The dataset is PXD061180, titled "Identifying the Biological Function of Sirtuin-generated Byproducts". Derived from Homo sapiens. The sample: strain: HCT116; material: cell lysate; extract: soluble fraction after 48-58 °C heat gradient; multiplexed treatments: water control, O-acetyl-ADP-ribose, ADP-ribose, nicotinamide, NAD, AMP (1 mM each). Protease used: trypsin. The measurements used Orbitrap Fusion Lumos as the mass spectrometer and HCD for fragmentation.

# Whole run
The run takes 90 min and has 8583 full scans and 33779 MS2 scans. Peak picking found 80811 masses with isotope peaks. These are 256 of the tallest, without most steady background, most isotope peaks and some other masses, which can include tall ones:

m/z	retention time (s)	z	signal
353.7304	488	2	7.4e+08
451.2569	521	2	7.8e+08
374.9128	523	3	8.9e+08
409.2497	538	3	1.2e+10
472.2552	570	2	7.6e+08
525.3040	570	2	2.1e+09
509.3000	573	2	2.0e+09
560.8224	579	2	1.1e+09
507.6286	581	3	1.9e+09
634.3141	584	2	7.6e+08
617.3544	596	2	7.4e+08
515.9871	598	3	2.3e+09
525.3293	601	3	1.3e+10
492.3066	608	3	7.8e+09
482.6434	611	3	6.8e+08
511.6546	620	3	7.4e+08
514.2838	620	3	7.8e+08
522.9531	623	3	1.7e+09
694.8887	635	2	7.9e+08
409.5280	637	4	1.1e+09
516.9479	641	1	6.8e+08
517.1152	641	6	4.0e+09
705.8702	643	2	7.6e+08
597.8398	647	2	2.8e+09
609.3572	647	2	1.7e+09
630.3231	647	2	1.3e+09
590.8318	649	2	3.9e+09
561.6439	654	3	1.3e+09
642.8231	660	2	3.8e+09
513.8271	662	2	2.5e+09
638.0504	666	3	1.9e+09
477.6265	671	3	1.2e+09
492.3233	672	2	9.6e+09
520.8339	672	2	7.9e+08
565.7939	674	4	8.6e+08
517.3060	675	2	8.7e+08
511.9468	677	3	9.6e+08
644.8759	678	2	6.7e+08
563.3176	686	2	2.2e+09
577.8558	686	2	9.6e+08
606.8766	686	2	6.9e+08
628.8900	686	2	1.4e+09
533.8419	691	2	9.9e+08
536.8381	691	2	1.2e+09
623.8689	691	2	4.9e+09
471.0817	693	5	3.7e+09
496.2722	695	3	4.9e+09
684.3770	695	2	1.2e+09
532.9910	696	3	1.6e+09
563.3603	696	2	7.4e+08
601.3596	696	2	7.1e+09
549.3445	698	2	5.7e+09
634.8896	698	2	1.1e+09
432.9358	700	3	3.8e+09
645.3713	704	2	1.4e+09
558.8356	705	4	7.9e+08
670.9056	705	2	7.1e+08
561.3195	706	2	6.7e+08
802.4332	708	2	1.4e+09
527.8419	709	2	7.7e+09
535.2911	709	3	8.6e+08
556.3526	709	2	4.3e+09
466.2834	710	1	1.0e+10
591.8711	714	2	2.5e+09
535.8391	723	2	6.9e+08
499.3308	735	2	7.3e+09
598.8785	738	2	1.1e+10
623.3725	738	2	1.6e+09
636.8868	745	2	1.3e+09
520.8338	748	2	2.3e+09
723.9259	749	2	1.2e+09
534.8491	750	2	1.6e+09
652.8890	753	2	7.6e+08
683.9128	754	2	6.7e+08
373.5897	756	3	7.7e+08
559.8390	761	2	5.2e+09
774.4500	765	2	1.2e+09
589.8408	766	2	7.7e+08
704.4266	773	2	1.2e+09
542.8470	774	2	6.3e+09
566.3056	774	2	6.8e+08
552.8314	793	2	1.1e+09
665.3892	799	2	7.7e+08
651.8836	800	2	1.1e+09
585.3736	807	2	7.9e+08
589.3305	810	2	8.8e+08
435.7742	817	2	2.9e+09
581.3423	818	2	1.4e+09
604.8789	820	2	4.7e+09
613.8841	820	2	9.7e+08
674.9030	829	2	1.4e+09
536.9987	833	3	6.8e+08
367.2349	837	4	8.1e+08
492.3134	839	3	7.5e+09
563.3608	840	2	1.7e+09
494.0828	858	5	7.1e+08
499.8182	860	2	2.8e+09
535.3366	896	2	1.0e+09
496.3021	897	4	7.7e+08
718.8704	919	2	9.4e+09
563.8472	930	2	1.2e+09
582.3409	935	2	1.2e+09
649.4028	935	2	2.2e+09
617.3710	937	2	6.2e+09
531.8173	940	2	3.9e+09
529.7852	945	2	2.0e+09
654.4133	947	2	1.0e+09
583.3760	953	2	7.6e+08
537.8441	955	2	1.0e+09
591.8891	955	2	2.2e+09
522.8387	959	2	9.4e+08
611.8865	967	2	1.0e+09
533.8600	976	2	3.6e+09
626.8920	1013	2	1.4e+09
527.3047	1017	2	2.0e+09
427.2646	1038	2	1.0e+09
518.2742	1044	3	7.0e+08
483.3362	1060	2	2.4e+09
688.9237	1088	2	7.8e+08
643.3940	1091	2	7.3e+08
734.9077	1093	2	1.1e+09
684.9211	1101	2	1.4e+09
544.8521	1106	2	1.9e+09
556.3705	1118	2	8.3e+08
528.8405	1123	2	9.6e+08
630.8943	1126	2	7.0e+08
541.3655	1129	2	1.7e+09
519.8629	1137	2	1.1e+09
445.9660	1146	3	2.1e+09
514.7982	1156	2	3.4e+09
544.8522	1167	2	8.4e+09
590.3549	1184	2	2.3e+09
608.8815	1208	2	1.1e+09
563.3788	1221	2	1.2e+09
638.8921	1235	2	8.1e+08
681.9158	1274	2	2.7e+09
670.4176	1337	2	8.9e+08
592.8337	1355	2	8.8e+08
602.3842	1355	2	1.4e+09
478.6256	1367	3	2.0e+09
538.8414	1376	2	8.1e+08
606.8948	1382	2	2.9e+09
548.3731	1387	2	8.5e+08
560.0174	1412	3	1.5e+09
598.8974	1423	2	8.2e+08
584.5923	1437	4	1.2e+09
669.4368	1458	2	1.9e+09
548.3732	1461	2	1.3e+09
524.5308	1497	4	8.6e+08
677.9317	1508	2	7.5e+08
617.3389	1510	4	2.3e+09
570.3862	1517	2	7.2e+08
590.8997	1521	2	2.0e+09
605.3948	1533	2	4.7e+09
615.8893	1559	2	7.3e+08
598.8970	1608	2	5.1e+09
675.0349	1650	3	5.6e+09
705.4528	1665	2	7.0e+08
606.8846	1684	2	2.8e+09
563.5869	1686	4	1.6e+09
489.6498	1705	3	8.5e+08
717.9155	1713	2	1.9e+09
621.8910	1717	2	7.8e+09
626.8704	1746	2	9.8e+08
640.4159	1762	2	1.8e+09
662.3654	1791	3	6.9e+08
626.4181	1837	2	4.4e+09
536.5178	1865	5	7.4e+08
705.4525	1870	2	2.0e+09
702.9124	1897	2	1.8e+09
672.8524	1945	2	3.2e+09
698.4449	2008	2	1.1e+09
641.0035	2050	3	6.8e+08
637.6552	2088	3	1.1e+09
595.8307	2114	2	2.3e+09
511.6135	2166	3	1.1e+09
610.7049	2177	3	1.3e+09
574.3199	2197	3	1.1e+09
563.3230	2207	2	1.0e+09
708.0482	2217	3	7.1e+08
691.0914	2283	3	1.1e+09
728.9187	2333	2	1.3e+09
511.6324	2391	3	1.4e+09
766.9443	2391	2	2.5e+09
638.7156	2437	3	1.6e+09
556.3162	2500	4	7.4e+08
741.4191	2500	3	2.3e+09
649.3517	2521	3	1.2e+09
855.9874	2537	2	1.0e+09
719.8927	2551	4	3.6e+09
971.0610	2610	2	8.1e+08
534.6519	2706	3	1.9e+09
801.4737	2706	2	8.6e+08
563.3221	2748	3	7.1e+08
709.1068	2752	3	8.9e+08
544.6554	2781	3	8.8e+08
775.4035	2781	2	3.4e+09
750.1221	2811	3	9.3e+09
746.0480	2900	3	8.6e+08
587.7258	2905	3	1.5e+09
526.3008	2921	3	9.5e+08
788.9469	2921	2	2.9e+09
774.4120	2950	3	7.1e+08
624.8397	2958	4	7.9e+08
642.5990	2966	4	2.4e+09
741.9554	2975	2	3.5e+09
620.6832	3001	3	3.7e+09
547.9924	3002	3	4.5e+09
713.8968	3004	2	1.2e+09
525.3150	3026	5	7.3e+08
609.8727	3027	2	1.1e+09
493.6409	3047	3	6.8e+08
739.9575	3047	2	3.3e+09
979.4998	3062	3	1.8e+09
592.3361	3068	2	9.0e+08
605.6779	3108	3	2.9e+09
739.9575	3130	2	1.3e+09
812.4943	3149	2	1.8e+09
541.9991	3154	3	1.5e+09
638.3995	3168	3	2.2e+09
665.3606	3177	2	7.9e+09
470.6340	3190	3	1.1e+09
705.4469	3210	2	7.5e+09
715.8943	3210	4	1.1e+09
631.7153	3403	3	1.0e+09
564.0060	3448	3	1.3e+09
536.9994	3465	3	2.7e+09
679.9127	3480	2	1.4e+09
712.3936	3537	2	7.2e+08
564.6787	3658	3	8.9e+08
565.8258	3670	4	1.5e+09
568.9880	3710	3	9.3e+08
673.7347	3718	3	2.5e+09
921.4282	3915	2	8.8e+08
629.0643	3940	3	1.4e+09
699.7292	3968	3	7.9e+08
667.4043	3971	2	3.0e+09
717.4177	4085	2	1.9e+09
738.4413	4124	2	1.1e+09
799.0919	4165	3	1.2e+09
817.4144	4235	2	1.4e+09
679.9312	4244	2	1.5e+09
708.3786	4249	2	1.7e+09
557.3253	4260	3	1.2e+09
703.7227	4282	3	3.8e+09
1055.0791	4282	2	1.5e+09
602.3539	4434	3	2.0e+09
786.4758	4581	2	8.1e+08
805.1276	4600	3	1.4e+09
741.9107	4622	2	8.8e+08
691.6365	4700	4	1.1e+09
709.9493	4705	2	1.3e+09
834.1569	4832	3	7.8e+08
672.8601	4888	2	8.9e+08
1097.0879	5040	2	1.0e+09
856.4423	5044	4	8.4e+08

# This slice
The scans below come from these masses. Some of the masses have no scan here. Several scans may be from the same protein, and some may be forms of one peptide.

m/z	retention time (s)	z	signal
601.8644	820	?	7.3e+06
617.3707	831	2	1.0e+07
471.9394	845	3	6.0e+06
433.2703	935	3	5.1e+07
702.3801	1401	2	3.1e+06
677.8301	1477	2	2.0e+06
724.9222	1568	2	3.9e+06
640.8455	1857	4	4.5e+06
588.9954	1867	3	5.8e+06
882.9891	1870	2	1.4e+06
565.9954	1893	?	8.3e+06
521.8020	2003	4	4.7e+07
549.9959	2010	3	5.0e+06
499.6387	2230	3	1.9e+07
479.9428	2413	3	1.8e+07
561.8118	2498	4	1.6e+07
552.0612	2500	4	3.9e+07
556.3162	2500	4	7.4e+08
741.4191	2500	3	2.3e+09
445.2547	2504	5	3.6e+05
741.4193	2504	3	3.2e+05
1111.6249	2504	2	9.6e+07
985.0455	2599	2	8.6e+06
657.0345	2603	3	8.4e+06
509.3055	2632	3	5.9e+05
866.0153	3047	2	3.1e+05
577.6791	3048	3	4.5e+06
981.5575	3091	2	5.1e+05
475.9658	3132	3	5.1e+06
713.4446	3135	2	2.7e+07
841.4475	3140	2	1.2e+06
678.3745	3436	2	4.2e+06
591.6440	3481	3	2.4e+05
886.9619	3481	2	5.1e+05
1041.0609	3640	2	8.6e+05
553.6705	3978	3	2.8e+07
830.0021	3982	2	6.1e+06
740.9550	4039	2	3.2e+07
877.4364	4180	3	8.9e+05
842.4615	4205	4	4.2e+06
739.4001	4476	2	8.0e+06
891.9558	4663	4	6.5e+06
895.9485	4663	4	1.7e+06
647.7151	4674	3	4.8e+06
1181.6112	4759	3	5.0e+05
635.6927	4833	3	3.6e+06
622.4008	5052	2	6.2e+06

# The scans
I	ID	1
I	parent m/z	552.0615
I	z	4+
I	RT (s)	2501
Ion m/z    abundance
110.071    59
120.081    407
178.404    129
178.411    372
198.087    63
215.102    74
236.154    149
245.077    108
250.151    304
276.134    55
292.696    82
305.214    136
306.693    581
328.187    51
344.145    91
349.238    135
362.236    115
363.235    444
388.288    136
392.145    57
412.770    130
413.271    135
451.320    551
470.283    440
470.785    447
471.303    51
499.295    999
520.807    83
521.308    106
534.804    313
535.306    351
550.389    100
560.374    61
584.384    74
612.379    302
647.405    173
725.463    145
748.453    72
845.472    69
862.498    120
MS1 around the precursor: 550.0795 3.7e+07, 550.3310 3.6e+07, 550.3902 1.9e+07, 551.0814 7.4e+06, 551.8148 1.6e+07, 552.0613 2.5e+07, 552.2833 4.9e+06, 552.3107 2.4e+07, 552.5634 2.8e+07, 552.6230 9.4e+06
Peptide: [TMTpro]-GHIIVDEFQNTN[Ammonia-loss]VK[TMTpro]
Match confidence: likely
Source protein: Glutathione reductase, mitochondrial (GSR, P00390), if the peptide is right
Peaks accounted for:
110.07 H immonium
120.08 F immonium
215.10 VD internal
245.08 DE internal
250.15 b2++
276.13 FQ internal
305.21 whole tag
306.69 b3++
328.19 IVD internal
344.15 VDE internal
362.24 b1
363.24 b4++
392.15 DEF internal
412.77 b5++
413.27 b5++ 13C
451.32 y1
470.28 b6++
470.79 b6++ 13C
471.30 a2
499.30 b2
534.80 b7++
535.31 b7++ 13C
550.39 y2
584.38 a3
612.38 b3
647.41 y3
725.46 b4
748.45 y4
845.47 y5-NH3
862.50 y5

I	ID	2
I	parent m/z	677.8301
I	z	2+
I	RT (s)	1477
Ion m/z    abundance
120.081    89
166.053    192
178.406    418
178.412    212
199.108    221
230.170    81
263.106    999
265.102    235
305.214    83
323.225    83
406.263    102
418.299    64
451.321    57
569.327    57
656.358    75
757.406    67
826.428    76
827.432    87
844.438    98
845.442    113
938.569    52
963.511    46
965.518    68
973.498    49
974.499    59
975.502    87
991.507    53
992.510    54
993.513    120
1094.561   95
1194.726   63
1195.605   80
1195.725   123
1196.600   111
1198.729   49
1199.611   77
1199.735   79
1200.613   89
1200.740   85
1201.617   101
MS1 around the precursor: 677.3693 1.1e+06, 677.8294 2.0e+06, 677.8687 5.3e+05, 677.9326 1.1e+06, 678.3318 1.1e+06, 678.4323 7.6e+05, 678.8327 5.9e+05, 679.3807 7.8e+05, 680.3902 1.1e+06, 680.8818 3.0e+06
Peptide: [TMTpro]-TYSTSFTPM[Oxidation]
Match confidence: near certain
Source protein: Glutathione reductase, mitochondrial (GSR, P00390)
Peaks accounted for:
120.08 F immonium
166.05 y1
199.11 y2-CH4SO
263.11 y2
305.21 whole tag
406.26 b1
569.33 b2
656.36 b3
757.41 b4
826.43 b5-H2O
844.44 b5
963.51 a6
973.50 b6-H2O
974.50 b6-H2O 13C
991.51 b6
992.51 b6 13C

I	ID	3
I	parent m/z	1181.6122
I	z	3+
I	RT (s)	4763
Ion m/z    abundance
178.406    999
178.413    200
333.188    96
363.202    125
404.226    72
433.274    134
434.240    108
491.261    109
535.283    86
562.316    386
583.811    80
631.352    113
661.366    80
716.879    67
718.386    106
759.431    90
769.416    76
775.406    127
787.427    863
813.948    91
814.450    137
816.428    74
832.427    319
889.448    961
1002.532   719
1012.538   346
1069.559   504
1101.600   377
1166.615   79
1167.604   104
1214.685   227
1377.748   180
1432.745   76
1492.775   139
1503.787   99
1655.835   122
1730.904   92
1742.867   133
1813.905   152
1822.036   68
Peptide: [TMTpro]-QEPQPQGPPPAAGAVASYDYLVIGGGSGGLASAR
Match confidence: near certain
Source protein: Glutathione reductase, mitochondrial (GSR, P00390)
Peaks accounted for:
333.19 y3
363.20 PPPA internal
404.23 y4
433.27 b1
434.24 PPPAA internal
491.26 PPPAAG internal
562.32 b2
631.35 y7
718.39 y8
759.43 a4
769.42 b4-H2O
775.41 y9
787.43 b4
832.43 y10
889.45 y11
1002.53 y12
1012.54 b6
1069.56 b7
1101.60 y13
1166.62 b8
1214.69 y14
1377.75 y15
1492.78 y16
1655.84 y17
1742.87 y18
1813.91 y19

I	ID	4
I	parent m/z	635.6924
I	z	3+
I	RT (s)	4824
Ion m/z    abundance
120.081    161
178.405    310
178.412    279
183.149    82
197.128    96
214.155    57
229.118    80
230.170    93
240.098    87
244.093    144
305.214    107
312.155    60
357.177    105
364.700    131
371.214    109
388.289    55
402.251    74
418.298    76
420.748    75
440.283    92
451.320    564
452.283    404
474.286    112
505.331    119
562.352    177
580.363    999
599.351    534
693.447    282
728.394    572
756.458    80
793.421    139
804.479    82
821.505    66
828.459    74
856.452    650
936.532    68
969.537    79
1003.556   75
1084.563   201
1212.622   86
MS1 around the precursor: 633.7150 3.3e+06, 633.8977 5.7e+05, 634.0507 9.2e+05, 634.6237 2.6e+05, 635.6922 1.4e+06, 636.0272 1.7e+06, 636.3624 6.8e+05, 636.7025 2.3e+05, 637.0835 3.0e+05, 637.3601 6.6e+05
Peptide: [TMTpro]-FFEQLDQIEK[TMTpro]
Match confidence: near certain
Source protein: Transcription initiation factor TFIID subunit 4 (TAF4, O00268)
Peaks accounted for:
120.08 F immonium
229.12 LD internal
244.09 DQ internal
305.21 whole tag
357.18 QLD internal
402.25 y4-H2O++
451.32 y1
452.28 b1
562.35 y2-H2O
580.36 y2
599.35 b2
693.45 y3
728.39 b3
804.48 y4-NH3
821.51 y4
828.46 a4
856.45 b4
936.53 y5
969.54 b5
1084.56 b6
1212.62 b7

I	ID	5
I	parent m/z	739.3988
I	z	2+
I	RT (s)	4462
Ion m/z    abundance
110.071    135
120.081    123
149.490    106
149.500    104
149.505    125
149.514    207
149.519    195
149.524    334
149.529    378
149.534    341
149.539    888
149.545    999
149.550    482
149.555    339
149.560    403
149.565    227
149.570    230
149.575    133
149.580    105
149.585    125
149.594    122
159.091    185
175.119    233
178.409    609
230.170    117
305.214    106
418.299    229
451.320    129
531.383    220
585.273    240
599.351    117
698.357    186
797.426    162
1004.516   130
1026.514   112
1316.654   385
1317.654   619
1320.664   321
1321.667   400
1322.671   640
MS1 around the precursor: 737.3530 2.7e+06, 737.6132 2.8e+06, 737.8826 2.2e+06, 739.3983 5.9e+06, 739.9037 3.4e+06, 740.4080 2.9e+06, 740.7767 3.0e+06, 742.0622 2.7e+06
Peptide: [TMTpro]-FFYQNIWR
Match confidence: very likely
Source protein: SHC SH2 domain-binding protein 1 (SHCBP1, Q8NEM2)
Peaks accounted for:
120.08 F immonium
159.09 W immonium
175.12 y1
305.21 whole tag
599.35 b2
1004.52 b5
1026.51 y7

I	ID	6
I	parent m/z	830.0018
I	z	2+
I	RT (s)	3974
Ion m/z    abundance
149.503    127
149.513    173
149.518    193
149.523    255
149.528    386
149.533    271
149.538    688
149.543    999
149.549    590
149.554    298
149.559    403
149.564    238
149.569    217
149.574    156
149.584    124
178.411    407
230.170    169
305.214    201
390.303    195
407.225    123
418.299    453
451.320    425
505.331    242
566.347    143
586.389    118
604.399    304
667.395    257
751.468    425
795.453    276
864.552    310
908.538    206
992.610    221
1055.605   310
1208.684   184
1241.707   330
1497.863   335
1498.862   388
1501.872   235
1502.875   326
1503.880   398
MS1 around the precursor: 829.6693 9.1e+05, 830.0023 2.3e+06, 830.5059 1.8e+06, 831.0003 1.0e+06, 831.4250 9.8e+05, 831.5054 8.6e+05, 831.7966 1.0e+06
Peptide: [TMTpro]-ISVFIQTDK[TMTpro]
Match confidence: near certain
Source protein: CD109 antigen (CD109, Q6YHK3)
Peaks accounted for:
305.21 whole tag
390.30 a1
418.30 b1
451.32 y1
505.33 b2
566.35 y2
586.39 b3-H2O
604.40 b3
667.40 y3
751.47 b4
795.45 y4
864.55 b5
908.54 y5
992.61 b6
1055.61 y6
1208.68 b8
1241.71 y8

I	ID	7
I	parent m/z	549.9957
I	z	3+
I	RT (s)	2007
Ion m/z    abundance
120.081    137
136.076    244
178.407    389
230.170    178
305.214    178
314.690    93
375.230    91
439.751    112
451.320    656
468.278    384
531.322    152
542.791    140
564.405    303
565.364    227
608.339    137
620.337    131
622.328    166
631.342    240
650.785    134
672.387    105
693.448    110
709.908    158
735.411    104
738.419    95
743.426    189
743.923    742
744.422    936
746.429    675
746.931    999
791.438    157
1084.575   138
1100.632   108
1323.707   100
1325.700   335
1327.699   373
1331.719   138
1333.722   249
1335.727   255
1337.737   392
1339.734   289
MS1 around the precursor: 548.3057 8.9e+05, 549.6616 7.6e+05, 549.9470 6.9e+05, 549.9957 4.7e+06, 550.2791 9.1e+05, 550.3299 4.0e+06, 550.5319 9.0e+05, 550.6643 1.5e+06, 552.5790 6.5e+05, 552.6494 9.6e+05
Peptide: [TMTpro]-SRPYFELK[TMTpro]
Match confidence: near certain
Source protein: SH3 domain-binding protein 5-like (SH3BP5L, Q7L8J4)
Peaks accounted for:
120.08 F immonium
136.08 Y immonium
305.21 whole tag
314.69 b3-NH3++
451.32 y1
531.32 b2-NH3
542.79 b6++
564.41 y2
693.45 y3
791.44 b4-NH3
1084.58 b6
1100.63 y6

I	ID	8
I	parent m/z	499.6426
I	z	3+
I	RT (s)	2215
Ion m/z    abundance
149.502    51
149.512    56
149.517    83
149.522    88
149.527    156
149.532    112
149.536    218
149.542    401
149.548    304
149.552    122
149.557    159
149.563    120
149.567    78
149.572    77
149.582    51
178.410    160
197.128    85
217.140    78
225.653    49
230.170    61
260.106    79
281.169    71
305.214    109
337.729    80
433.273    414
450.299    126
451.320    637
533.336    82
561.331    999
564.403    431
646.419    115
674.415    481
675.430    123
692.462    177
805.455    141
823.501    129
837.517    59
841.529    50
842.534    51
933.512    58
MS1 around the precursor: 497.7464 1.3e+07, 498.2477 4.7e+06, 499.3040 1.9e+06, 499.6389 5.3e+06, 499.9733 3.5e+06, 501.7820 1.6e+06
Peptide: [TMTpro]-QQIMQLK[TMTpro]
Match confidence: near certain
Source protein: Glypican-1 (GPC1, P35052)
Peaks accounted for:
260.11 MQ internal
305.21 whole tag
433.27 b1
451.32 y1
533.34 a2
561.33 b2
564.40 y2
646.42 a3
674.42 b3
675.43 y3-NH3
692.46 y3
805.46 b4
823.50 y4
933.51 b5

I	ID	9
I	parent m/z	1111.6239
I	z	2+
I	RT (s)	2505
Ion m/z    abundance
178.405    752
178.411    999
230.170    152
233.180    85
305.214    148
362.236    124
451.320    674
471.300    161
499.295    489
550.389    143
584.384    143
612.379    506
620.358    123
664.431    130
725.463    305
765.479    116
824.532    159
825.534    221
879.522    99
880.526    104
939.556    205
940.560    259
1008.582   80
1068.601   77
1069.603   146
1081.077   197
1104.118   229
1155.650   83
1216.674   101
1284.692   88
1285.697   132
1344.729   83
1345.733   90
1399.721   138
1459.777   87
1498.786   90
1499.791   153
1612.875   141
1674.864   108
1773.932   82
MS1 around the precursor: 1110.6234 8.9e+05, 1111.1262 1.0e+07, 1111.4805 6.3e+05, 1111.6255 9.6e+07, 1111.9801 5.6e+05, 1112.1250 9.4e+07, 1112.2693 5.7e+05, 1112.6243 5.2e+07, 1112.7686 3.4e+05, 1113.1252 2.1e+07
Peptide: [TMTpro]-GHIIVDEFQNTNVK[TMTpro]
Match confidence: near certain
Source protein: Glutathione reductase, mitochondrial (GSR, P00390)
Peaks accounted for:
305.21 whole tag
362.24 b1
451.32 y1
471.30 a2
499.30 b2
550.39 y2
584.38 a3
612.38 b3
664.43 y3
725.46 b4
765.48 y4
824.53 b5
879.52 y5
880.53 y5 13C
939.56 b6
1068.60 b7

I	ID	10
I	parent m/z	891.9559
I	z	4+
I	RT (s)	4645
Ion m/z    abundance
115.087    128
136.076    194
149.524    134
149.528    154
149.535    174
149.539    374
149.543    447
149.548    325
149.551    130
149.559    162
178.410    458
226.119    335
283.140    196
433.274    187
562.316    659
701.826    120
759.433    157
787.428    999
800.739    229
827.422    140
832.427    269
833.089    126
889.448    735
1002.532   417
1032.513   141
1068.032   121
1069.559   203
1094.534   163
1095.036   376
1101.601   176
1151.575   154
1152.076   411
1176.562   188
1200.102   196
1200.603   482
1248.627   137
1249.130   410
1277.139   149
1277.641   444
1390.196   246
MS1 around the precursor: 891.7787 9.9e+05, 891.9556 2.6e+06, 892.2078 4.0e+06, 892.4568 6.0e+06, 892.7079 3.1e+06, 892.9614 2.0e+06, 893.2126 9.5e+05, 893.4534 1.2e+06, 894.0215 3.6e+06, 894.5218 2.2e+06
Peptide: [TMTpro]-QEPQPQGPPPAAGAVASYDYLVIGGGSGGLASAR, carrying a sodium ion in place of a proton (+21.982 Da) at an undetermined site
Match confidence: toss-up
Source protein: Glutathione reductase, mitochondrial (GSR, P00390), if the peptide is right
Peaks accounted for:
136.08 Y immonium
226.12 PQ internal
283.14 PQG internal
433.27 b1
562.32 b2
759.43 a4
787.43 b4
832.43 y10
889.45 y11
1002.53 y12
1069.56 b7
1094.53 y24-NH3++
1095.04 y24-NH3++ 13C
1101.60 y13
1151.58 y25++
1152.08 y25++ 13C
1200.10 y26++
1200.60 y26++ 13C
1248.63 y27++
1277.14 y28++
1277.64 y28++ 13C

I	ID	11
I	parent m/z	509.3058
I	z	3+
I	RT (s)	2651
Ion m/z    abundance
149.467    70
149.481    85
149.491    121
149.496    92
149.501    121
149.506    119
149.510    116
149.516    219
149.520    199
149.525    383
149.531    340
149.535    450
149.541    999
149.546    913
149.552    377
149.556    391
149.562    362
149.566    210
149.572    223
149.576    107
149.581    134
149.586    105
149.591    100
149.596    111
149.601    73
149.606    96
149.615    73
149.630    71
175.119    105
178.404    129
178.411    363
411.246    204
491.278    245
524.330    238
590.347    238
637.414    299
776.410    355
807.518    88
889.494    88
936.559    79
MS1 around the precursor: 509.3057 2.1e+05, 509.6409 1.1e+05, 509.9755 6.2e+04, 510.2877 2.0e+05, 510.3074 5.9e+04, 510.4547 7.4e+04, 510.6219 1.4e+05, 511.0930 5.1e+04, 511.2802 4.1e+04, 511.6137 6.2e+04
Peptide: [TMTpro]-DAVEGILIVHR
Match confidence: near certain
Source protein: SHC SH2 domain-binding protein 1 (SHCBP1, Q8NEM2)
Peaks accounted for:
175.12 y1
411.25 y3
491.28 b2
524.33 y4
590.35 b3
637.41 y5
776.41 b5
807.52 y7
889.49 b6
936.56 y8

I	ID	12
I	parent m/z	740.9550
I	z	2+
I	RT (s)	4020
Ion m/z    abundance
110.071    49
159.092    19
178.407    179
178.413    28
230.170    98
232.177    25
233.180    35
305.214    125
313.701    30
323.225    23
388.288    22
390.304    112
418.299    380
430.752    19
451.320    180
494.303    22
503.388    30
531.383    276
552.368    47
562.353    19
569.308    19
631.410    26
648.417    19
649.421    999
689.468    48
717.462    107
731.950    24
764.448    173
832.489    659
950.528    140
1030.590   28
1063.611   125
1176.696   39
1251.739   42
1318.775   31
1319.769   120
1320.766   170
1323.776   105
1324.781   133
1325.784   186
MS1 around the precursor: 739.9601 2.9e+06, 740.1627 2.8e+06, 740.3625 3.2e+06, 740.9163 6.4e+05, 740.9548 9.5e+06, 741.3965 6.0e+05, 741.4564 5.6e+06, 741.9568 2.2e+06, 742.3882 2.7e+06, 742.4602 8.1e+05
Peptide: [TMTpro]-LLWDPTK[TMTpro]
Match confidence: near certain
Source protein: Flavin reductase (NADPH) (BLVRB, P30043)
Peaks accounted for:
159.09 W immonium
305.21 whole tag
390.30 a1
418.30 b1
451.32 y1
503.39 a2
531.38 b2
552.37 y2
631.41 y3-H2O
649.42 y3
689.47 a3
717.46 b3
731.95 parent-H2O++
764.45 y4
832.49 b4
950.53 y5
1030.59 b6
1063.61 y6

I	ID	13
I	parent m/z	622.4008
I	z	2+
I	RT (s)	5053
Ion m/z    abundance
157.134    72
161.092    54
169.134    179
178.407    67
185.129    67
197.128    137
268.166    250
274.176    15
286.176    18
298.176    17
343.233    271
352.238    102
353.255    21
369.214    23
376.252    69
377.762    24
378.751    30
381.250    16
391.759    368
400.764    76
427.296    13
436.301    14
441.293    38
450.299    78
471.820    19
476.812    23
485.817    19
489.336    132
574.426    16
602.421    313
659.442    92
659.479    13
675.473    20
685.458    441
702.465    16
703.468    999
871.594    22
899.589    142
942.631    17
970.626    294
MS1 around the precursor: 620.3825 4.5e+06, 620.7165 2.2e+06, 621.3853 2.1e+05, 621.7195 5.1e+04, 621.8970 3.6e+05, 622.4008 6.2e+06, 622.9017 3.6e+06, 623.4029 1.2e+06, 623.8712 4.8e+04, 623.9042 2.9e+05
Peptide: [TMTpro]-ALLTPVAIAA
Match confidence: near certain
Source protein: Glutathione reductase, mitochondrial (GSR, P00390)
Peaks accounted for:
157.13 AI-CO internal
161.09 y2
169.13 PV-CO internal
185.13 AI internal
197.13 PV internal
268.17 PVA internal
274.18 y3
298.18 TPV internal
369.21 TPVA internal
376.25 b1
381.25 PVAI internal
489.34 b2
574.43 a3
602.42 b3
675.47 a4
685.46 b4-H2O
703.47 b4
871.59 a6
899.59 b6
942.63 a7
970.63 b7

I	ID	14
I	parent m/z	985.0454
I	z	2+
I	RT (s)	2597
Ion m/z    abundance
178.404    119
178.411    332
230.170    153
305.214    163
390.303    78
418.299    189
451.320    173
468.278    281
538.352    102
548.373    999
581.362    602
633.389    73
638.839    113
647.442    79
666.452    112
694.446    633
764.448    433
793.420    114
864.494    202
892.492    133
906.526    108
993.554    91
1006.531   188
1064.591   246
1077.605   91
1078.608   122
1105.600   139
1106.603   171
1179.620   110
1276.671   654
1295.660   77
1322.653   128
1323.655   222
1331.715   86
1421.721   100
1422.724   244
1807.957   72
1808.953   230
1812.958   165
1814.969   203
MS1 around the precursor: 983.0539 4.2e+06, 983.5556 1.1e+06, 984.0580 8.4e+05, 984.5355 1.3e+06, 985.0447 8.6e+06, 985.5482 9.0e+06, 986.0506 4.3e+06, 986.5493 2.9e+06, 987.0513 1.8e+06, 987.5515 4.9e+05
Peptide: [TMTpro]-LGGTC[Carbamidomethyl]VNVGC[Carbamidomethyl]VPK[TMTpro]
Match confidence: near certain
Source protein: Glutathione reductase, mitochondrial (GSR, P00390)
Peaks accounted for:
305.21 whole tag
390.30 a1
418.30 b1
451.32 y1
548.37 y2
633.39 b4
647.44 y3
793.42 b5
864.49 y5
892.49 b6
1006.53 b7
1077.61 y7
1078.61 y7 13C
1105.60 b8
1106.60 b8 13C
1322.65 b10
1421.72 b11

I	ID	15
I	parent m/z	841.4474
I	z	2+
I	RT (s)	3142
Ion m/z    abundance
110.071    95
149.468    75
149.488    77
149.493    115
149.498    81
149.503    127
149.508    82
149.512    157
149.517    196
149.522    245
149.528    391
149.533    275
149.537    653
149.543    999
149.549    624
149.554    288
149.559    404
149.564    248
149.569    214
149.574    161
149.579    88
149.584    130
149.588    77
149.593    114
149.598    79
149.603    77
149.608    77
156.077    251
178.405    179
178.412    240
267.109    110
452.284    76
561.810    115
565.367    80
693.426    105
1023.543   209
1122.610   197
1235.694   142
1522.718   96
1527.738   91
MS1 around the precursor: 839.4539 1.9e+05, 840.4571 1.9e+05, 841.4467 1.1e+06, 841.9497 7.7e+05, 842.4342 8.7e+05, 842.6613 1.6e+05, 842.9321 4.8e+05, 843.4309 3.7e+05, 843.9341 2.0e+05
Peptide: [TMTpro]-FLQESNVLYQH
Match confidence: near certain
Source protein: Signal transducer and activator of transcription 3 (STAT3, P40763)
Peaks accounted for:
110.07 H immonium
156.08 y1
267.11 y2-NH3
452.28 b1
565.37 b2
693.43 b3
1023.54 b6
1122.61 b7
1235.69 b8

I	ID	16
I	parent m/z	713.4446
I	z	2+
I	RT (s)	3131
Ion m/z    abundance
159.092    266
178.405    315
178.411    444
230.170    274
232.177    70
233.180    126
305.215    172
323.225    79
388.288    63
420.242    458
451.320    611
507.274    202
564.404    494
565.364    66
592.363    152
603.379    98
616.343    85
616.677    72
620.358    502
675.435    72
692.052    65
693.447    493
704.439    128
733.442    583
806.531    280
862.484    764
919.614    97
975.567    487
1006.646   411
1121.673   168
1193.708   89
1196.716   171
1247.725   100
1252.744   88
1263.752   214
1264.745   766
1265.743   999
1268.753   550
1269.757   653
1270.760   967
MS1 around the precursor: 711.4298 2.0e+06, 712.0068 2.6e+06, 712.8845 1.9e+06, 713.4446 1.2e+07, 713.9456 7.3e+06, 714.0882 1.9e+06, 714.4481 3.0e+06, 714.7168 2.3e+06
Peptide: [TMTpro]-DSLIELK[TMTpro]
Match confidence: near certain
Source protein: THO complex subunit 2 (THOC2, Q8NI27)
Peaks accounted for:
305.22 whole tag
420.24 b1
451.32 y1
507.27 b2
564.40 y2
592.36 a3
620.36 b3
675.44 y3-H2O
693.45 y3
704.44 parent-H2O++
733.44 b4
806.53 y4
862.48 b5
919.61 y5
975.57 b6
1006.65 y6

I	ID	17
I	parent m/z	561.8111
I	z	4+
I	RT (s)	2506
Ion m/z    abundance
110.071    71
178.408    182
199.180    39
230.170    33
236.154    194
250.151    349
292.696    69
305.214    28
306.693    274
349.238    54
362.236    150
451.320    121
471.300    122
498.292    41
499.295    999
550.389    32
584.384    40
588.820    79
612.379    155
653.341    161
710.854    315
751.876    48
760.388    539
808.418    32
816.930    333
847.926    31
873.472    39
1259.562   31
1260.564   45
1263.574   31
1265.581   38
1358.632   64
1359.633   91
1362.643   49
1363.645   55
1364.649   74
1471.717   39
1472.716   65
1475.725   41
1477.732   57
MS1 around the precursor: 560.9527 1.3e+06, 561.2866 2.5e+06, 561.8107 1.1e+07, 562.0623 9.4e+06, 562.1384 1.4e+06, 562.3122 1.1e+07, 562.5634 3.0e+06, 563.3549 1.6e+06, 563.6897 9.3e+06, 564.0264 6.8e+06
Relative to scan 9, this peptide measures about 21.98 Da heavier. Recurring here: that scan's b1, b2, b3, y1 and y2.
Peptide: [TMTpro]-GHIIVDEFQNTNVK[TMTpro] with a sodium ion in place of a proton (+21.982 Da); the site is not settled
Match confidence: very likely
Source protein: Glutathione reductase, mitochondrial (GSR, P00390)
Peaks accounted for:
110.07 H immonium
250.15 b2++
305.21 whole tag
306.69 b3++
362.24 b1
451.32 y1
471.30 a2
499.30 b2
550.39 y2
584.38 a3
612.38 b3
653.34 y8++
710.85 y9++
751.88 y10-NH3++
760.39 y10++
808.42 y11-NH3++
816.93 y11++
847.93 b12++
873.47 y12++

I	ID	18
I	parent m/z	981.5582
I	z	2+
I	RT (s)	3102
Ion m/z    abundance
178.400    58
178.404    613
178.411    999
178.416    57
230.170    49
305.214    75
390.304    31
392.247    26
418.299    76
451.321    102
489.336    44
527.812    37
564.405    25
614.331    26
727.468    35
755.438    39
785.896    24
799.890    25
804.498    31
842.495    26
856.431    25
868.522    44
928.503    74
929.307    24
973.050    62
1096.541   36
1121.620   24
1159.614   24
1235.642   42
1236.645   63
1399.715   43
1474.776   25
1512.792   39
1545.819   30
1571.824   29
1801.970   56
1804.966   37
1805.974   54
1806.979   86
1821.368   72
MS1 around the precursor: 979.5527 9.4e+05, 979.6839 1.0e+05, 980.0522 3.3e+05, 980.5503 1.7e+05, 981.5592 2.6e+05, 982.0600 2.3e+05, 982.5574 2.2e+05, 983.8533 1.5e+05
Peptide: [TMTpro]-LASNLSTEDYIK[TMTpro]
Match confidence: very likely
Source protein: THO complex subunit 2 (THOC2, Q8NI27)
Peaks accounted for:
305.21 whole tag
390.30 a1
418.30 b1
451.32 y1
489.34 b2
564.41 y2
727.47 y3
842.50 y4
973.05 parent-NH3++
1159.61 y7
1235.64 b9
1236.65 b9 13C

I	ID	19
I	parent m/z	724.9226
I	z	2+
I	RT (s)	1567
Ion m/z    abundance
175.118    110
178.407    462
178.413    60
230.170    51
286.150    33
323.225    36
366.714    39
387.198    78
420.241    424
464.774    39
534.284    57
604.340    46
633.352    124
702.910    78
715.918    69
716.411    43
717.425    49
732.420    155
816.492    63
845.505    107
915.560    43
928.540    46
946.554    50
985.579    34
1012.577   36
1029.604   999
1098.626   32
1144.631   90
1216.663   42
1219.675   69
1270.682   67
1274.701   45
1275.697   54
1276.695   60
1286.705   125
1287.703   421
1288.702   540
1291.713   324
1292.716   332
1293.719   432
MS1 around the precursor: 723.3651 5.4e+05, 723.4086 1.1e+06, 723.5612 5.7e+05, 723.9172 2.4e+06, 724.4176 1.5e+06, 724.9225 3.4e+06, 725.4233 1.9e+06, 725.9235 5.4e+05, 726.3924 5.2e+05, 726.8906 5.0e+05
Peptide: [TMTpro]-N[Deamidated]NVVITVTQR
Match confidence: near certain
Source protein: CD109 antigen (CD109, Q6YHK3)
Peaks accounted for:
175.12 y1
286.15 y2-NH3
387.20 y3-NH3
420.24 b1
534.28 b2
604.34 y5
633.35 b3
715.92 parent-H2O++
716.41 parent-NH3++
717.43 y6
732.42 b4
816.49 y7
845.51 b5
915.56 y8
928.54 b6-H2O
946.55 b6
1012.58 y9-NH3
1029.60 y9

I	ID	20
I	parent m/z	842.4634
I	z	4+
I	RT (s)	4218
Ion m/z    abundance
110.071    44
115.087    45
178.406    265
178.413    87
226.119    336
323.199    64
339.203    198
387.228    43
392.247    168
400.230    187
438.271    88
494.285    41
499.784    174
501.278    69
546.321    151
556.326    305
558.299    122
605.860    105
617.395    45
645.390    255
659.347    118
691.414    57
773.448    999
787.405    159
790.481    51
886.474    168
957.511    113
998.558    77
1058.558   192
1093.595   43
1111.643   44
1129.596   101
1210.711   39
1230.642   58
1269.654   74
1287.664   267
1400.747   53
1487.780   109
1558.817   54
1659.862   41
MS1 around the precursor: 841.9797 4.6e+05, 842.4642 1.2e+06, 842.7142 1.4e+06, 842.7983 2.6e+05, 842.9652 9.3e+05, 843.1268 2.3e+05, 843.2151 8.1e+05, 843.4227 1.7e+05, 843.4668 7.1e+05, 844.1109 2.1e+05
Peptide: [TMTpro]-SPGVQPQLVLGGAAQTASLGTATAVQTGTPQR
Match confidence: near certain
Source protein: Transcription initiation factor TFIID subunit 4 (TAF4, O00268)
Peaks accounted for:
226.12 QP internal
339.20 PQL internal
392.25 b1
400.23 y3
438.27 PQLV internal
501.28 y4
546.32 b3
558.30 y5
617.40 a4
645.39 b4
659.35 y6
773.45 b5
787.41 y7
886.47 y8
957.51 y9
998.56 b7
1058.56 y10
1111.64 b8
1129.60 y11
1210.71 b9
1230.64 y12
1269.65 y13-H2O
1287.66 y13
1400.75 y14
1487.78 y15
1558.82 y16
1659.86 y17

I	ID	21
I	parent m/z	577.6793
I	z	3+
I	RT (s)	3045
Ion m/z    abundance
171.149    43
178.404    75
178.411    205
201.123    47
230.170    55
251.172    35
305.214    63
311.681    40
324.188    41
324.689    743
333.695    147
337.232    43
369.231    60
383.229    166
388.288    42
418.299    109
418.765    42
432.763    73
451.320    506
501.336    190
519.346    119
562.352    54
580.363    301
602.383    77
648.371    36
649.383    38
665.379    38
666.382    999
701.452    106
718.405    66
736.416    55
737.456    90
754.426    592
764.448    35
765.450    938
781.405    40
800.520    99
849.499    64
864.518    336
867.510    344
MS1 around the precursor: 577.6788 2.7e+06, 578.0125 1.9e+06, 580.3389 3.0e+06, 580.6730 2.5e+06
Peptide: [TMTpro]-LTM[Oxidation]VVLSSEK[TMTpro]
Match confidence: near certain
Source protein: THO complex subunit 2 (THOC2, Q8NI27)
Peaks accounted for:
201.12 LS internal
305.21 whole tag
418.30 b1
451.32 y1
501.34 b2-H2O
519.35 b2
562.35 y2-H2O
580.36 y2
602.38 b3-CH4SO
648.37 b3-H2O
649.38 y3-H2O
666.38 b3
701.45 b4-CH4SO
736.42 y4-H2O
737.46 a4
754.43 y4
765.45 b4
800.52 b5-CH4SO
849.50 y5-H2O
864.52 b5
867.51 y5

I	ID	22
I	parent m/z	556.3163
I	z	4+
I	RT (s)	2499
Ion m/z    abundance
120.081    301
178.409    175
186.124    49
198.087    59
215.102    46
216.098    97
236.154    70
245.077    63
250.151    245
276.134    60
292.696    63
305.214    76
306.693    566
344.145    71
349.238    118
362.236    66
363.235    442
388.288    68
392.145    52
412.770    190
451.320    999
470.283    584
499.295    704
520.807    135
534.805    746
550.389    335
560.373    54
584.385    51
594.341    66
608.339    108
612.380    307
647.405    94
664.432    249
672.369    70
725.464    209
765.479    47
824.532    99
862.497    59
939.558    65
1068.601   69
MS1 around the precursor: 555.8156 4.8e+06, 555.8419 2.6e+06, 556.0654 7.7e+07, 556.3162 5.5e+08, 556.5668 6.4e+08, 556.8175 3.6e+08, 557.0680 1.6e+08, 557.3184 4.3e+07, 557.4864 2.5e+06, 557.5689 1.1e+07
The same neutral mass as scan 9, at another charge and at about the same time. Shared peaks include that scan's b4, b5, b6, b7, y1, y2, y3 and y4.
Peptide: [TMTpro]-GHIIVDEFQNTNVK[TMTpro]
Match confidence: near certain
Source protein: Glutathione reductase, mitochondrial (GSR, P00390)
Peaks accounted for:
120.08 F immonium
198.09 NT-H2O internal
215.10 VD internal
216.10 NT internal
245.08 DE internal
250.15 b2++
276.13 FQ internal
305.21 whole tag
306.69 b3++
344.15 VDE internal
362.24 b1
363.24 b4++
392.15 DEF internal
412.77 b5++
451.32 y1
470.28 b6++
499.30 b2
534.81 b7++
550.39 y2
584.39 a3
608.34 b8++
612.38 b3
647.41 y3-NH3
664.43 y3
672.37 b9++
725.46 b4
765.48 y4
824.53 b5
939.56 b6
1068.60 b7

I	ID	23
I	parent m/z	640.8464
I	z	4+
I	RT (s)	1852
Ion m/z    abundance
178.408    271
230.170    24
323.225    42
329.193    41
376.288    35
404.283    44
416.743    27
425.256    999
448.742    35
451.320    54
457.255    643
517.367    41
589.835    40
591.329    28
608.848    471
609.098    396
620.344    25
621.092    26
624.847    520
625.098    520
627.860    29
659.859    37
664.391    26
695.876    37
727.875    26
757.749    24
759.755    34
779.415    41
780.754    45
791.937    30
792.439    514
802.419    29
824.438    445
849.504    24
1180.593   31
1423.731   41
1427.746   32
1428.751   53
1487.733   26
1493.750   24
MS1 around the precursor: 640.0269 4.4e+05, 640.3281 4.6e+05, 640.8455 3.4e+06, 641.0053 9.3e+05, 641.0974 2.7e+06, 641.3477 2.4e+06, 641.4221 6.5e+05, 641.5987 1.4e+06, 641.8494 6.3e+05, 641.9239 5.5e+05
Peptide: [TMTpro]-VLM[Oxidation]ATNRPDTLDPALM[Oxidation]RPGR
Match confidence: very likely
Source protein: 26S proteasome regulatory subunit 7 (PSMC2, P35998)
Peaks accounted for:
329.19 y3
376.29 a1
404.28 b1
425.26 y8-CH4SO++
448.74 y8-NH3++
457.26 y8++
517.37 b2
624.85 parent-CH4SO++++
625.10 parent-CH4SO++++ 13C
659.86 b9++
695.88 y13-CH4SO++
727.88 y13++
824.44 b12++
849.50 y8-CH4SO

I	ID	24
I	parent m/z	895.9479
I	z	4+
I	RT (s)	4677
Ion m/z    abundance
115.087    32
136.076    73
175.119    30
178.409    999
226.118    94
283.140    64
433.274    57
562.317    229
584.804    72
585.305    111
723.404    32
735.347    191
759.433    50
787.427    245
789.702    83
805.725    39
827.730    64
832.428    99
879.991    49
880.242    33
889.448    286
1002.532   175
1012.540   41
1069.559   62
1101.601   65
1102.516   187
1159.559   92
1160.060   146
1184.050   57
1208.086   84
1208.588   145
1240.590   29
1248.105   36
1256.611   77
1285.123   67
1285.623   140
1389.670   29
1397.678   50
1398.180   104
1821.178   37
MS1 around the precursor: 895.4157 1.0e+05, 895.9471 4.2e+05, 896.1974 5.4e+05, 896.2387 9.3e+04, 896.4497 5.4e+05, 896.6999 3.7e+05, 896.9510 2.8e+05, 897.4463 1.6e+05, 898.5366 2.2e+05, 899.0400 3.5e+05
Peptide: [TMTpro]-QEPQPQGPPPAAGAVASYDYLVIGGGSGGLASAR + a calcium ion in place of two protons (+37.947 Da) (site open)
Match confidence: toss-up
Source protein: Glutathione reductase, mitochondrial (GSR, P00390), if the peptide is right
Peaks accounted for:
136.08 Y immonium
175.12 y1
226.12 PQ internal
283.14 PQG internal
433.27 b1
562.32 b2
759.43 a4
787.43 b4
832.43 y10
889.45 y11
1002.53 y12
1012.54 b6
1069.56 b7
1101.60 y13
1102.52 y24-NH3++
1159.56 y25++
1160.06 y25++ 13C
1208.09 y26++
1208.59 y26++ 13C
1248.11 y27-NH3++
1256.61 y27++
1285.12 y28++
1285.62 y28++ 13C
1397.68 y30++
1398.18 y30++ 13C

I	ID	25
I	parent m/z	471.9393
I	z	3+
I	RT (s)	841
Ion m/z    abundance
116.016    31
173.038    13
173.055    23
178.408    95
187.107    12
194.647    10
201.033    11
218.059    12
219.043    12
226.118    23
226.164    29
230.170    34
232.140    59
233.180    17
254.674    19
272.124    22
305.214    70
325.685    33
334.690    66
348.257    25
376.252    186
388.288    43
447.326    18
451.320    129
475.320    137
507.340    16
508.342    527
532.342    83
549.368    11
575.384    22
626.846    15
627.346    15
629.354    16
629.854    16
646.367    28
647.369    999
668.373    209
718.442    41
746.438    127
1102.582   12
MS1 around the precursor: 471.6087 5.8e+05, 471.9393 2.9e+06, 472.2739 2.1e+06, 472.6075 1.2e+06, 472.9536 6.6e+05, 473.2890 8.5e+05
Peptide: [TMTpro]-AVGDVC[Carbamidomethyl]GK[TMTpro]
Match confidence: near certain
Source protein: Glutathione reductase, mitochondrial (GSR, P00390)
Peaks accounted for:
173.06 GD internal
218.06 C[Carbamidomethyl]G internal
226.16 y1++
254.67 y2++
272.12 VGD internal
305.21 whole tag
334.69 y3++
348.26 a1
376.25 b1
447.33 a2
451.32 y1
475.32 b2
508.34 y2
532.34 b3
629.35 b4-H2O
647.37 b4
668.37 y3
718.44 a5
746.44 b5

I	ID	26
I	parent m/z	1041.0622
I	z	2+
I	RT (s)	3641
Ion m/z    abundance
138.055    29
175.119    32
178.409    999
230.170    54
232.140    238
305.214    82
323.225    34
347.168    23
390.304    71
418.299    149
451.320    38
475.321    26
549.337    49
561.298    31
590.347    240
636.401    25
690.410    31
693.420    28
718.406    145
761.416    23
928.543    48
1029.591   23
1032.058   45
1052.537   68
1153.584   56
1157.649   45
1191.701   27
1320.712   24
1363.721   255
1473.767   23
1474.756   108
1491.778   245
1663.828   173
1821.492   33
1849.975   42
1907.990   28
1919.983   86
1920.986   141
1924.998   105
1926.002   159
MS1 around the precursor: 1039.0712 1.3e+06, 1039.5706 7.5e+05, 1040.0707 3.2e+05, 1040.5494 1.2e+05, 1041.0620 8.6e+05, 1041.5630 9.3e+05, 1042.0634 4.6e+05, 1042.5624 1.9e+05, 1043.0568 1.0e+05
Peptide: [TMTpro]-IGDQPLTGAYTVTLDGR
Match confidence: near certain
Source protein: Flavin reductase (NADPH) (BLVRB, P30043)
Peaks accounted for:
175.12 y1
232.14 y2
305.21 whole tag
347.17 y3
390.30 a1
418.30 b1
475.32 b2
561.30 y5
590.35 b3
690.41 a4
718.41 b4
761.42 y7
928.54 b6
1029.59 b7
1032.06 parent-H2O++
1052.54 y10
1153.58 y11
1157.65 b9
1320.71 b10
1363.72 y13
1473.77 y14-H2O
1474.76 y14-NH3
1491.78 y14
1663.83 y16
1849.98 b15

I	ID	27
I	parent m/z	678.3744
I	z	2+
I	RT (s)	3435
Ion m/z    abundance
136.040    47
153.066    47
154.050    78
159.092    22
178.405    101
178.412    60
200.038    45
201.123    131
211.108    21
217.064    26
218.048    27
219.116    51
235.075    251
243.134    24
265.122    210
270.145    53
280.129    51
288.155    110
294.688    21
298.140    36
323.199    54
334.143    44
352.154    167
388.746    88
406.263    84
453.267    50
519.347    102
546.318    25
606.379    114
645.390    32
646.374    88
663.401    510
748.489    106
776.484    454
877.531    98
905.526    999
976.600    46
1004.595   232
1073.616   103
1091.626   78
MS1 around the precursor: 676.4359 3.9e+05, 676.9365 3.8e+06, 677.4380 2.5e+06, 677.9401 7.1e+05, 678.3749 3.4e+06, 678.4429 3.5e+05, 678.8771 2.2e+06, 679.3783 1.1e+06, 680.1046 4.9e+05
Peptide: [TMTpro]-TLSGLEVSM[Oxidation]V
Match confidence: near certain
Source protein: Glutathione reductase, mitochondrial (GSR, P00390)
Peaks accounted for:
201.12 y2-CH4SO
217.06 SM[Oxidation]-H2O internal
235.08 SM[Oxidation] internal
243.13 LE internal
265.12 y2
288.16 y3-CH4SO
334.14 y3-H2O
352.15 y3
406.26 b1
519.35 b2
606.38 b3
645.39 b4-H2O
646.37 parent-CH4SO++
663.40 b4
748.49 a5
776.48 b5
877.53 a6
905.53 b6
976.60 a7
1004.60 b7
1073.62 b8-H2O
1091.63 b8

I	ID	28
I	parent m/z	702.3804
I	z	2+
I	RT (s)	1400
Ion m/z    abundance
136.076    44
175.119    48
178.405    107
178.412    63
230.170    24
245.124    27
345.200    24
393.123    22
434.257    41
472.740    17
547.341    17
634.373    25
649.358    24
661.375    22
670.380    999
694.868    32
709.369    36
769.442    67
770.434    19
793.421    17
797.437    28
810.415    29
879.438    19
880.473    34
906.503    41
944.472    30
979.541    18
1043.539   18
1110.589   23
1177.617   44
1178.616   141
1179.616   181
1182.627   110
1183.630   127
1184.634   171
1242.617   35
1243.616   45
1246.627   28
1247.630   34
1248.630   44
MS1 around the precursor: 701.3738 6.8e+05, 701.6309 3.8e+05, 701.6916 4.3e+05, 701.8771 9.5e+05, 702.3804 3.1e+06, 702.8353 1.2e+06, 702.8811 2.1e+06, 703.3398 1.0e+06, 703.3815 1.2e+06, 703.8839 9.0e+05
Peptide: [TMTpro]-ELSYM[Oxidation]VVSR
Match confidence: very likely
Source protein: CD109 antigen (CD109, Q6YHK3)
Peaks accounted for:
136.08 Y immonium
175.12 y1
245.12 y2-NH3
434.26 b1
547.34 b2
634.37 b3
670.38 parent-CH4SO++
769.44 a4
793.42 y7-CH4SO
797.44 b4
880.47 b5-CH4SO
906.50 y8-CH4SO
944.47 b5
979.54 b6-CH4SO
1043.54 b6

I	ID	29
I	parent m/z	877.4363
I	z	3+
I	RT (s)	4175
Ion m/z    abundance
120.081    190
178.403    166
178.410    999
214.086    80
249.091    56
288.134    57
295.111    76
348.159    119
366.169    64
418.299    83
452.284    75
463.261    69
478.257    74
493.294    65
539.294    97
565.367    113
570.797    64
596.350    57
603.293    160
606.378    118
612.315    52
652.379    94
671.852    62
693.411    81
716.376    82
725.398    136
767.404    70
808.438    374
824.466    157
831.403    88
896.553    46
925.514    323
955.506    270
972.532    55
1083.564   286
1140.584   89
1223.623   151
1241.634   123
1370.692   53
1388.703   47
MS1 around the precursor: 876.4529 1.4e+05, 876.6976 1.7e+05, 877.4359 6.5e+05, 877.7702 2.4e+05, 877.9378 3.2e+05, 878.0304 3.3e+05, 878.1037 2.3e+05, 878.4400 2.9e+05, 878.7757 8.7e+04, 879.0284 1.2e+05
Peptide: [TMTpro]-FIC[Carbamidomethyl]VTPTTC[Carbamidomethyl]SNTIDLPM[Oxidation]SPR
Match confidence: very likely
Source protein: Signal transducer and activator of transcription 3 (STAT3, P40763)
Peaks accounted for:
120.08 F immonium
452.28 b1
539.29 y5-CH4SO
565.37 b2
603.29 y5
652.38 y6-CH4SO
716.38 y6
725.40 b3
767.40 y7-CH4SO
824.47 b4
831.40 y7
925.51 b5

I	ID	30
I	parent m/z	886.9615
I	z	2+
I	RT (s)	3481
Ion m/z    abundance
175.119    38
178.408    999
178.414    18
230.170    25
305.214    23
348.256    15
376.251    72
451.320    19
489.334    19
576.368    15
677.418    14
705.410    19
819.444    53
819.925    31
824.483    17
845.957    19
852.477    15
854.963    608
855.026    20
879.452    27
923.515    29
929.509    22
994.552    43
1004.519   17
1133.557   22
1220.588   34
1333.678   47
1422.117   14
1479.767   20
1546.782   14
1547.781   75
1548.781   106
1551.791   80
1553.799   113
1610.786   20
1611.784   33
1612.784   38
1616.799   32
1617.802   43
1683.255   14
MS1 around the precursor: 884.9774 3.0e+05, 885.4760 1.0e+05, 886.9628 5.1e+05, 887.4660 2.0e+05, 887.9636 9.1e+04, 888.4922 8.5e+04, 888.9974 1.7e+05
Peptide: [TMTpro]-ALSEFAALM[Oxidation]NTER
Match confidence: very likely
Source protein: CD109 antigen (CD109, Q6YHK3)
Peaks accounted for:
175.12 y1
305.21 whole tag
348.26 a1
376.25 b1
489.33 b2
576.37 b3
677.42 a4
705.41 b4
824.48 a5
852.48 b5
854.96 parent-CH4SO++
923.52 b6
994.55 b7
1004.52 y9-CH4SO
1133.56 y10-CH4SO
1220.59 y11-CH4SO
1333.68 y12-CH4SO

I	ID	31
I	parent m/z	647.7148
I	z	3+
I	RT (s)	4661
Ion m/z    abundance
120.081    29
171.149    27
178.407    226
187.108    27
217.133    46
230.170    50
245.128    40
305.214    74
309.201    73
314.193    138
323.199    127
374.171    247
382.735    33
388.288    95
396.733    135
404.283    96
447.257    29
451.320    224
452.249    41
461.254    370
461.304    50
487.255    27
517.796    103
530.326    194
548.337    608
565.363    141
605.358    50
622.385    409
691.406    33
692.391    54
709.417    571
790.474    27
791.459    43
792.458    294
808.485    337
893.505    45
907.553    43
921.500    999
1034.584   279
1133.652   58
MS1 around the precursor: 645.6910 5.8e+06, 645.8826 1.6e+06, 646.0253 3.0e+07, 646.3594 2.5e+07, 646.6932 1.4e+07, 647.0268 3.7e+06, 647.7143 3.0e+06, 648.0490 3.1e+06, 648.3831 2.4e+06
Peptide: [TMTpro]-VGSPFELVVSGNK[TMTpro]
Match confidence: near certain
Source protein: CD109 antigen (CD109, Q6YHK3)
Peaks accounted for:
120.08 F immonium
187.11 VS internal
217.13 PF-CO internal
245.13 PF internal
305.21 whole tag
374.17 PFE internal
404.28 b1
451.32 y1
461.30 b2
487.26 PFEL internal
530.33 b3-H2O
548.34 b3
565.36 y2
605.36 y3-NH3
622.39 y3
691.41 y4-H2O
692.39 y4-NH3
709.42 y4
790.47 y5-H2O
791.46 y5-NH3
792.46 b5
808.49 y5
893.51 a6
907.55 y6
921.50 b6
1034.58 b7
1133.65 b8

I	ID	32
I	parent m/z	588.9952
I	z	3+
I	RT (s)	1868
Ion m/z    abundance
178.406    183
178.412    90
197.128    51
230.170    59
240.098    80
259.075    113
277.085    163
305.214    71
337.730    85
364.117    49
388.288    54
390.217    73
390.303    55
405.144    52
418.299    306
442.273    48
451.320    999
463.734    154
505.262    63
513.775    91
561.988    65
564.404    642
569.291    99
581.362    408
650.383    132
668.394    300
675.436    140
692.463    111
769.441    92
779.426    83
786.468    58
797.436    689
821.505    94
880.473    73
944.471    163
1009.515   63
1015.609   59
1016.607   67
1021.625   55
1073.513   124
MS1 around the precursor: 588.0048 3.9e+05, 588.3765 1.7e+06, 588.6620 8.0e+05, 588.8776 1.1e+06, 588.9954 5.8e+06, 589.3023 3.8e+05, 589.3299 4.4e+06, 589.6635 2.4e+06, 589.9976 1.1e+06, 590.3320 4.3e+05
Peptide: [TMTpro]-LYSEM[Oxidation]EQLK[TMTpro]
Match confidence: near certain
Source protein: SHC SH2 domain-binding protein 1 (SHCBP1, Q8NEM2)
Peaks accounted for:
259.08 EM[Oxidation]-H2O internal
277.09 EM[Oxidation] internal
305.21 whole tag
364.12 SEM[Oxidation] internal
390.30 a1
405.14 M[Oxidation]EQ internal
418.30 b1
451.32 y1
564.40 y2
581.36 b2
650.38 b3-H2O
668.39 b3
675.44 y3-NH3
692.46 y3
769.44 a4
779.43 b4-H2O
797.44 b4
821.51 y4
880.47 b5-CH4SO
944.47 b5
1009.52 b6-CH4SO
1073.51 b6

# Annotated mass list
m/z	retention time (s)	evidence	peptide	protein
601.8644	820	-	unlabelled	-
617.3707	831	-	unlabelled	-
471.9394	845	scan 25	[TMTpro]-AVGDVC[Carbamidomethyl]GK[TMTpro]	GSR
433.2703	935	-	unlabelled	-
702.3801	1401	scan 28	[TMTpro]-ELSYM[Oxidation]VVSR	CD109
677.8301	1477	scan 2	[TMTpro]-TYSTSFTPM[Oxidation]	GSR
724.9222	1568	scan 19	[TMTpro]-N[Deamidated]NVVITVTQR	CD109
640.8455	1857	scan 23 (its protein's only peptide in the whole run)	[TMTpro]-VLM[Oxidation]ATNRPDTLDPALM[Oxidation]RPGR	PSMC2 (rests on one peptide)
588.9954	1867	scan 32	[TMTpro]-LYSEM[Oxidation]EQLK[TMTpro]	SHCBP1
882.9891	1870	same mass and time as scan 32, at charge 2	[TMTpro]-LYSEM[Oxidation]EQLK[TMTpro]	SHCBP1
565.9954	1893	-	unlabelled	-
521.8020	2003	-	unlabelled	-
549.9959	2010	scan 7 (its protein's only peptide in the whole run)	[TMTpro]-SRPYFELK[TMTpro]	SH3BP5L (rests on one peptide)
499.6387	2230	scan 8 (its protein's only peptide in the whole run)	[TMTpro]-QQIMQLK[TMTpro]	GPC1 (rests on one peptide)
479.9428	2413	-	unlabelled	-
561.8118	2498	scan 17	[TMTpro]-GHIIVDEFQNTNVK[TMTpro] with a sodium ion in place of a proton (+21.982 Da); the site is not settled	GSR
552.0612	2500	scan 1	[TMTpro]-GHIIVDEFQNTN[Ammonia-loss]VK[TMTpro] (uncertain)	GSR, if the peptide is right
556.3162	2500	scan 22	[TMTpro]-GHIIVDEFQNTNVK[TMTpro]	GSR
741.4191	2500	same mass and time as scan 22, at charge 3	[TMTpro]-GHIIVDEFQNTNVK[TMTpro]	GSR
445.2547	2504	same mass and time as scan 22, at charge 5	[TMTpro]-GHIIVDEFQNTNVK[TMTpro]	GSR
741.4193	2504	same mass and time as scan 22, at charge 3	[TMTpro]-GHIIVDEFQNTNVK[TMTpro]	GSR
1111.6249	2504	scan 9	[TMTpro]-GHIIVDEFQNTNVK[TMTpro]	GSR
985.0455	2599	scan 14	[TMTpro]-LGGTC[Carbamidomethyl]VNVGC[Carbamidomethyl]VPK[TMTpro]	GSR
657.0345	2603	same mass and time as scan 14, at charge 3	[TMTpro]-LGGTC[Carbamidomethyl]VNVGC[Carbamidomethyl]VPK[TMTpro]	GSR
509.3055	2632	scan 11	[TMTpro]-DAVEGILIVHR	SHCBP1
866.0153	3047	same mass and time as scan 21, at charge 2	[TMTpro]-LTM[Oxidation]VVLSSEK[TMTpro]	THOC2
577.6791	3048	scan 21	[TMTpro]-LTM[Oxidation]VVLSSEK[TMTpro]	THOC2
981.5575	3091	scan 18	[TMTpro]-LASNLSTEDYIK[TMTpro]	THOC2
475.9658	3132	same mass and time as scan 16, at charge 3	[TMTpro]-DSLIELK[TMTpro]	THOC2
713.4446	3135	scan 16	[TMTpro]-DSLIELK[TMTpro]	THOC2
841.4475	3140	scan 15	[TMTpro]-FLQESNVLYQH	STAT3
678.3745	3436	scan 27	[TMTpro]-TLSGLEVSM[Oxidation]V	GSR
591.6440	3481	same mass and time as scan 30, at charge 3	[TMTpro]-ALSEFAALM[Oxidation]NTER	CD109
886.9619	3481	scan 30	[TMTpro]-ALSEFAALM[Oxidation]NTER	CD109
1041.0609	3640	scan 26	[TMTpro]-IGDQPLTGAYTVTLDGR	BLVRB
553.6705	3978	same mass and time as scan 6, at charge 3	[TMTpro]-ISVFIQTDK[TMTpro]	CD109
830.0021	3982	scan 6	[TMTpro]-ISVFIQTDK[TMTpro]	CD109
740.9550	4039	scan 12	[TMTpro]-LLWDPTK[TMTpro]	BLVRB
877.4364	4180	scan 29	[TMTpro]-FIC[Carbamidomethyl]VTPTTC[Carbamidomethyl]SNTIDLPM[Oxidation]SPR	STAT3
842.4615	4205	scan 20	[TMTpro]-SPGVQPQLVLGGAAQTASLGTATAVQTGTPQR	TAF4
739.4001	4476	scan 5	[TMTpro]-FFYQNIWR	SHCBP1
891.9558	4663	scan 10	[TMTpro]-QEPQPQGPPPAAGAVASYDYLVIGGGSGGLASAR + a sodium ion in place of a proton (+21.982 Da) (site open) (only a guess)	GSR, if the peptide is right
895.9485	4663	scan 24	[TMTpro]-QEPQPQGPPPAAGAVASYDYLVIGGGSGGLASAR, carrying a calcium ion in place of two protons (+37.947 Da) at an undetermined site (only a guess)	GSR, if the peptide is right
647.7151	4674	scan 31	[TMTpro]-VGSPFELVVSGNK[TMTpro]	CD109
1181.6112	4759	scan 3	[TMTpro]-QEPQPQGPPPAAGAVASYDYLVIGGGSGGLASAR	GSR
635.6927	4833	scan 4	[TMTpro]-FFEQLDQIEK[TMTpro]	TAF4
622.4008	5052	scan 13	[TMTpro]-ALLTPVAIAA	GSR

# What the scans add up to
- Scans 2, 3, 9, 13, 14, 17, 22, 25 and 27: 7 peptides of Glutathione reductase, mitochondrial (GSR, P00390). These scans cover residues 48-81, 98-110, 301-310, 355-368, 372-389 and 442-450 of its 522 residues. Scans 1, 10 and 24 may belong here too.
- Scans 4 and 20: 2 peptides of Transcription initiation factor TFIID subunit 4 (TAF4, O00268). These scans cover residues 543-574 and 946-955 of its 1085 residues.
- Scans 5, 11 and 32: 3 peptides of SHC SH2 domain-binding protein 1 (SHCBP1, Q8NEM2). These scans cover residues 200-207, 288-296 and 442-452 of its 672 residues.
- Scans 6, 19, 28, 30 and 31: 5 peptides of CD109 antigen (CD109, Q6YHK3). These scans cover residues 129-137, 387-396, 479-491, 495-503 and 1190-1202 of its 1445 residues.
- Scans 12 and 26: 2 peptides of Flavin reductase (NADPH) (BLVRB, P30043). These scans cover residues 114-120 and 154-170 of its 206 residues.
- Scans 15 and 29: 2 peptides of Signal transducer and activator of transcription 3 (STAT3, P40763). These scans cover residues 71-81 and 710-729 of its 770 residues.
- Scans 16, 18 and 21: 3 peptides of THO complex subunit 2 (THOC2, Q8NI27). These scans cover residues 313-322, 784-795 and 1426-1432 of its 1593 residues.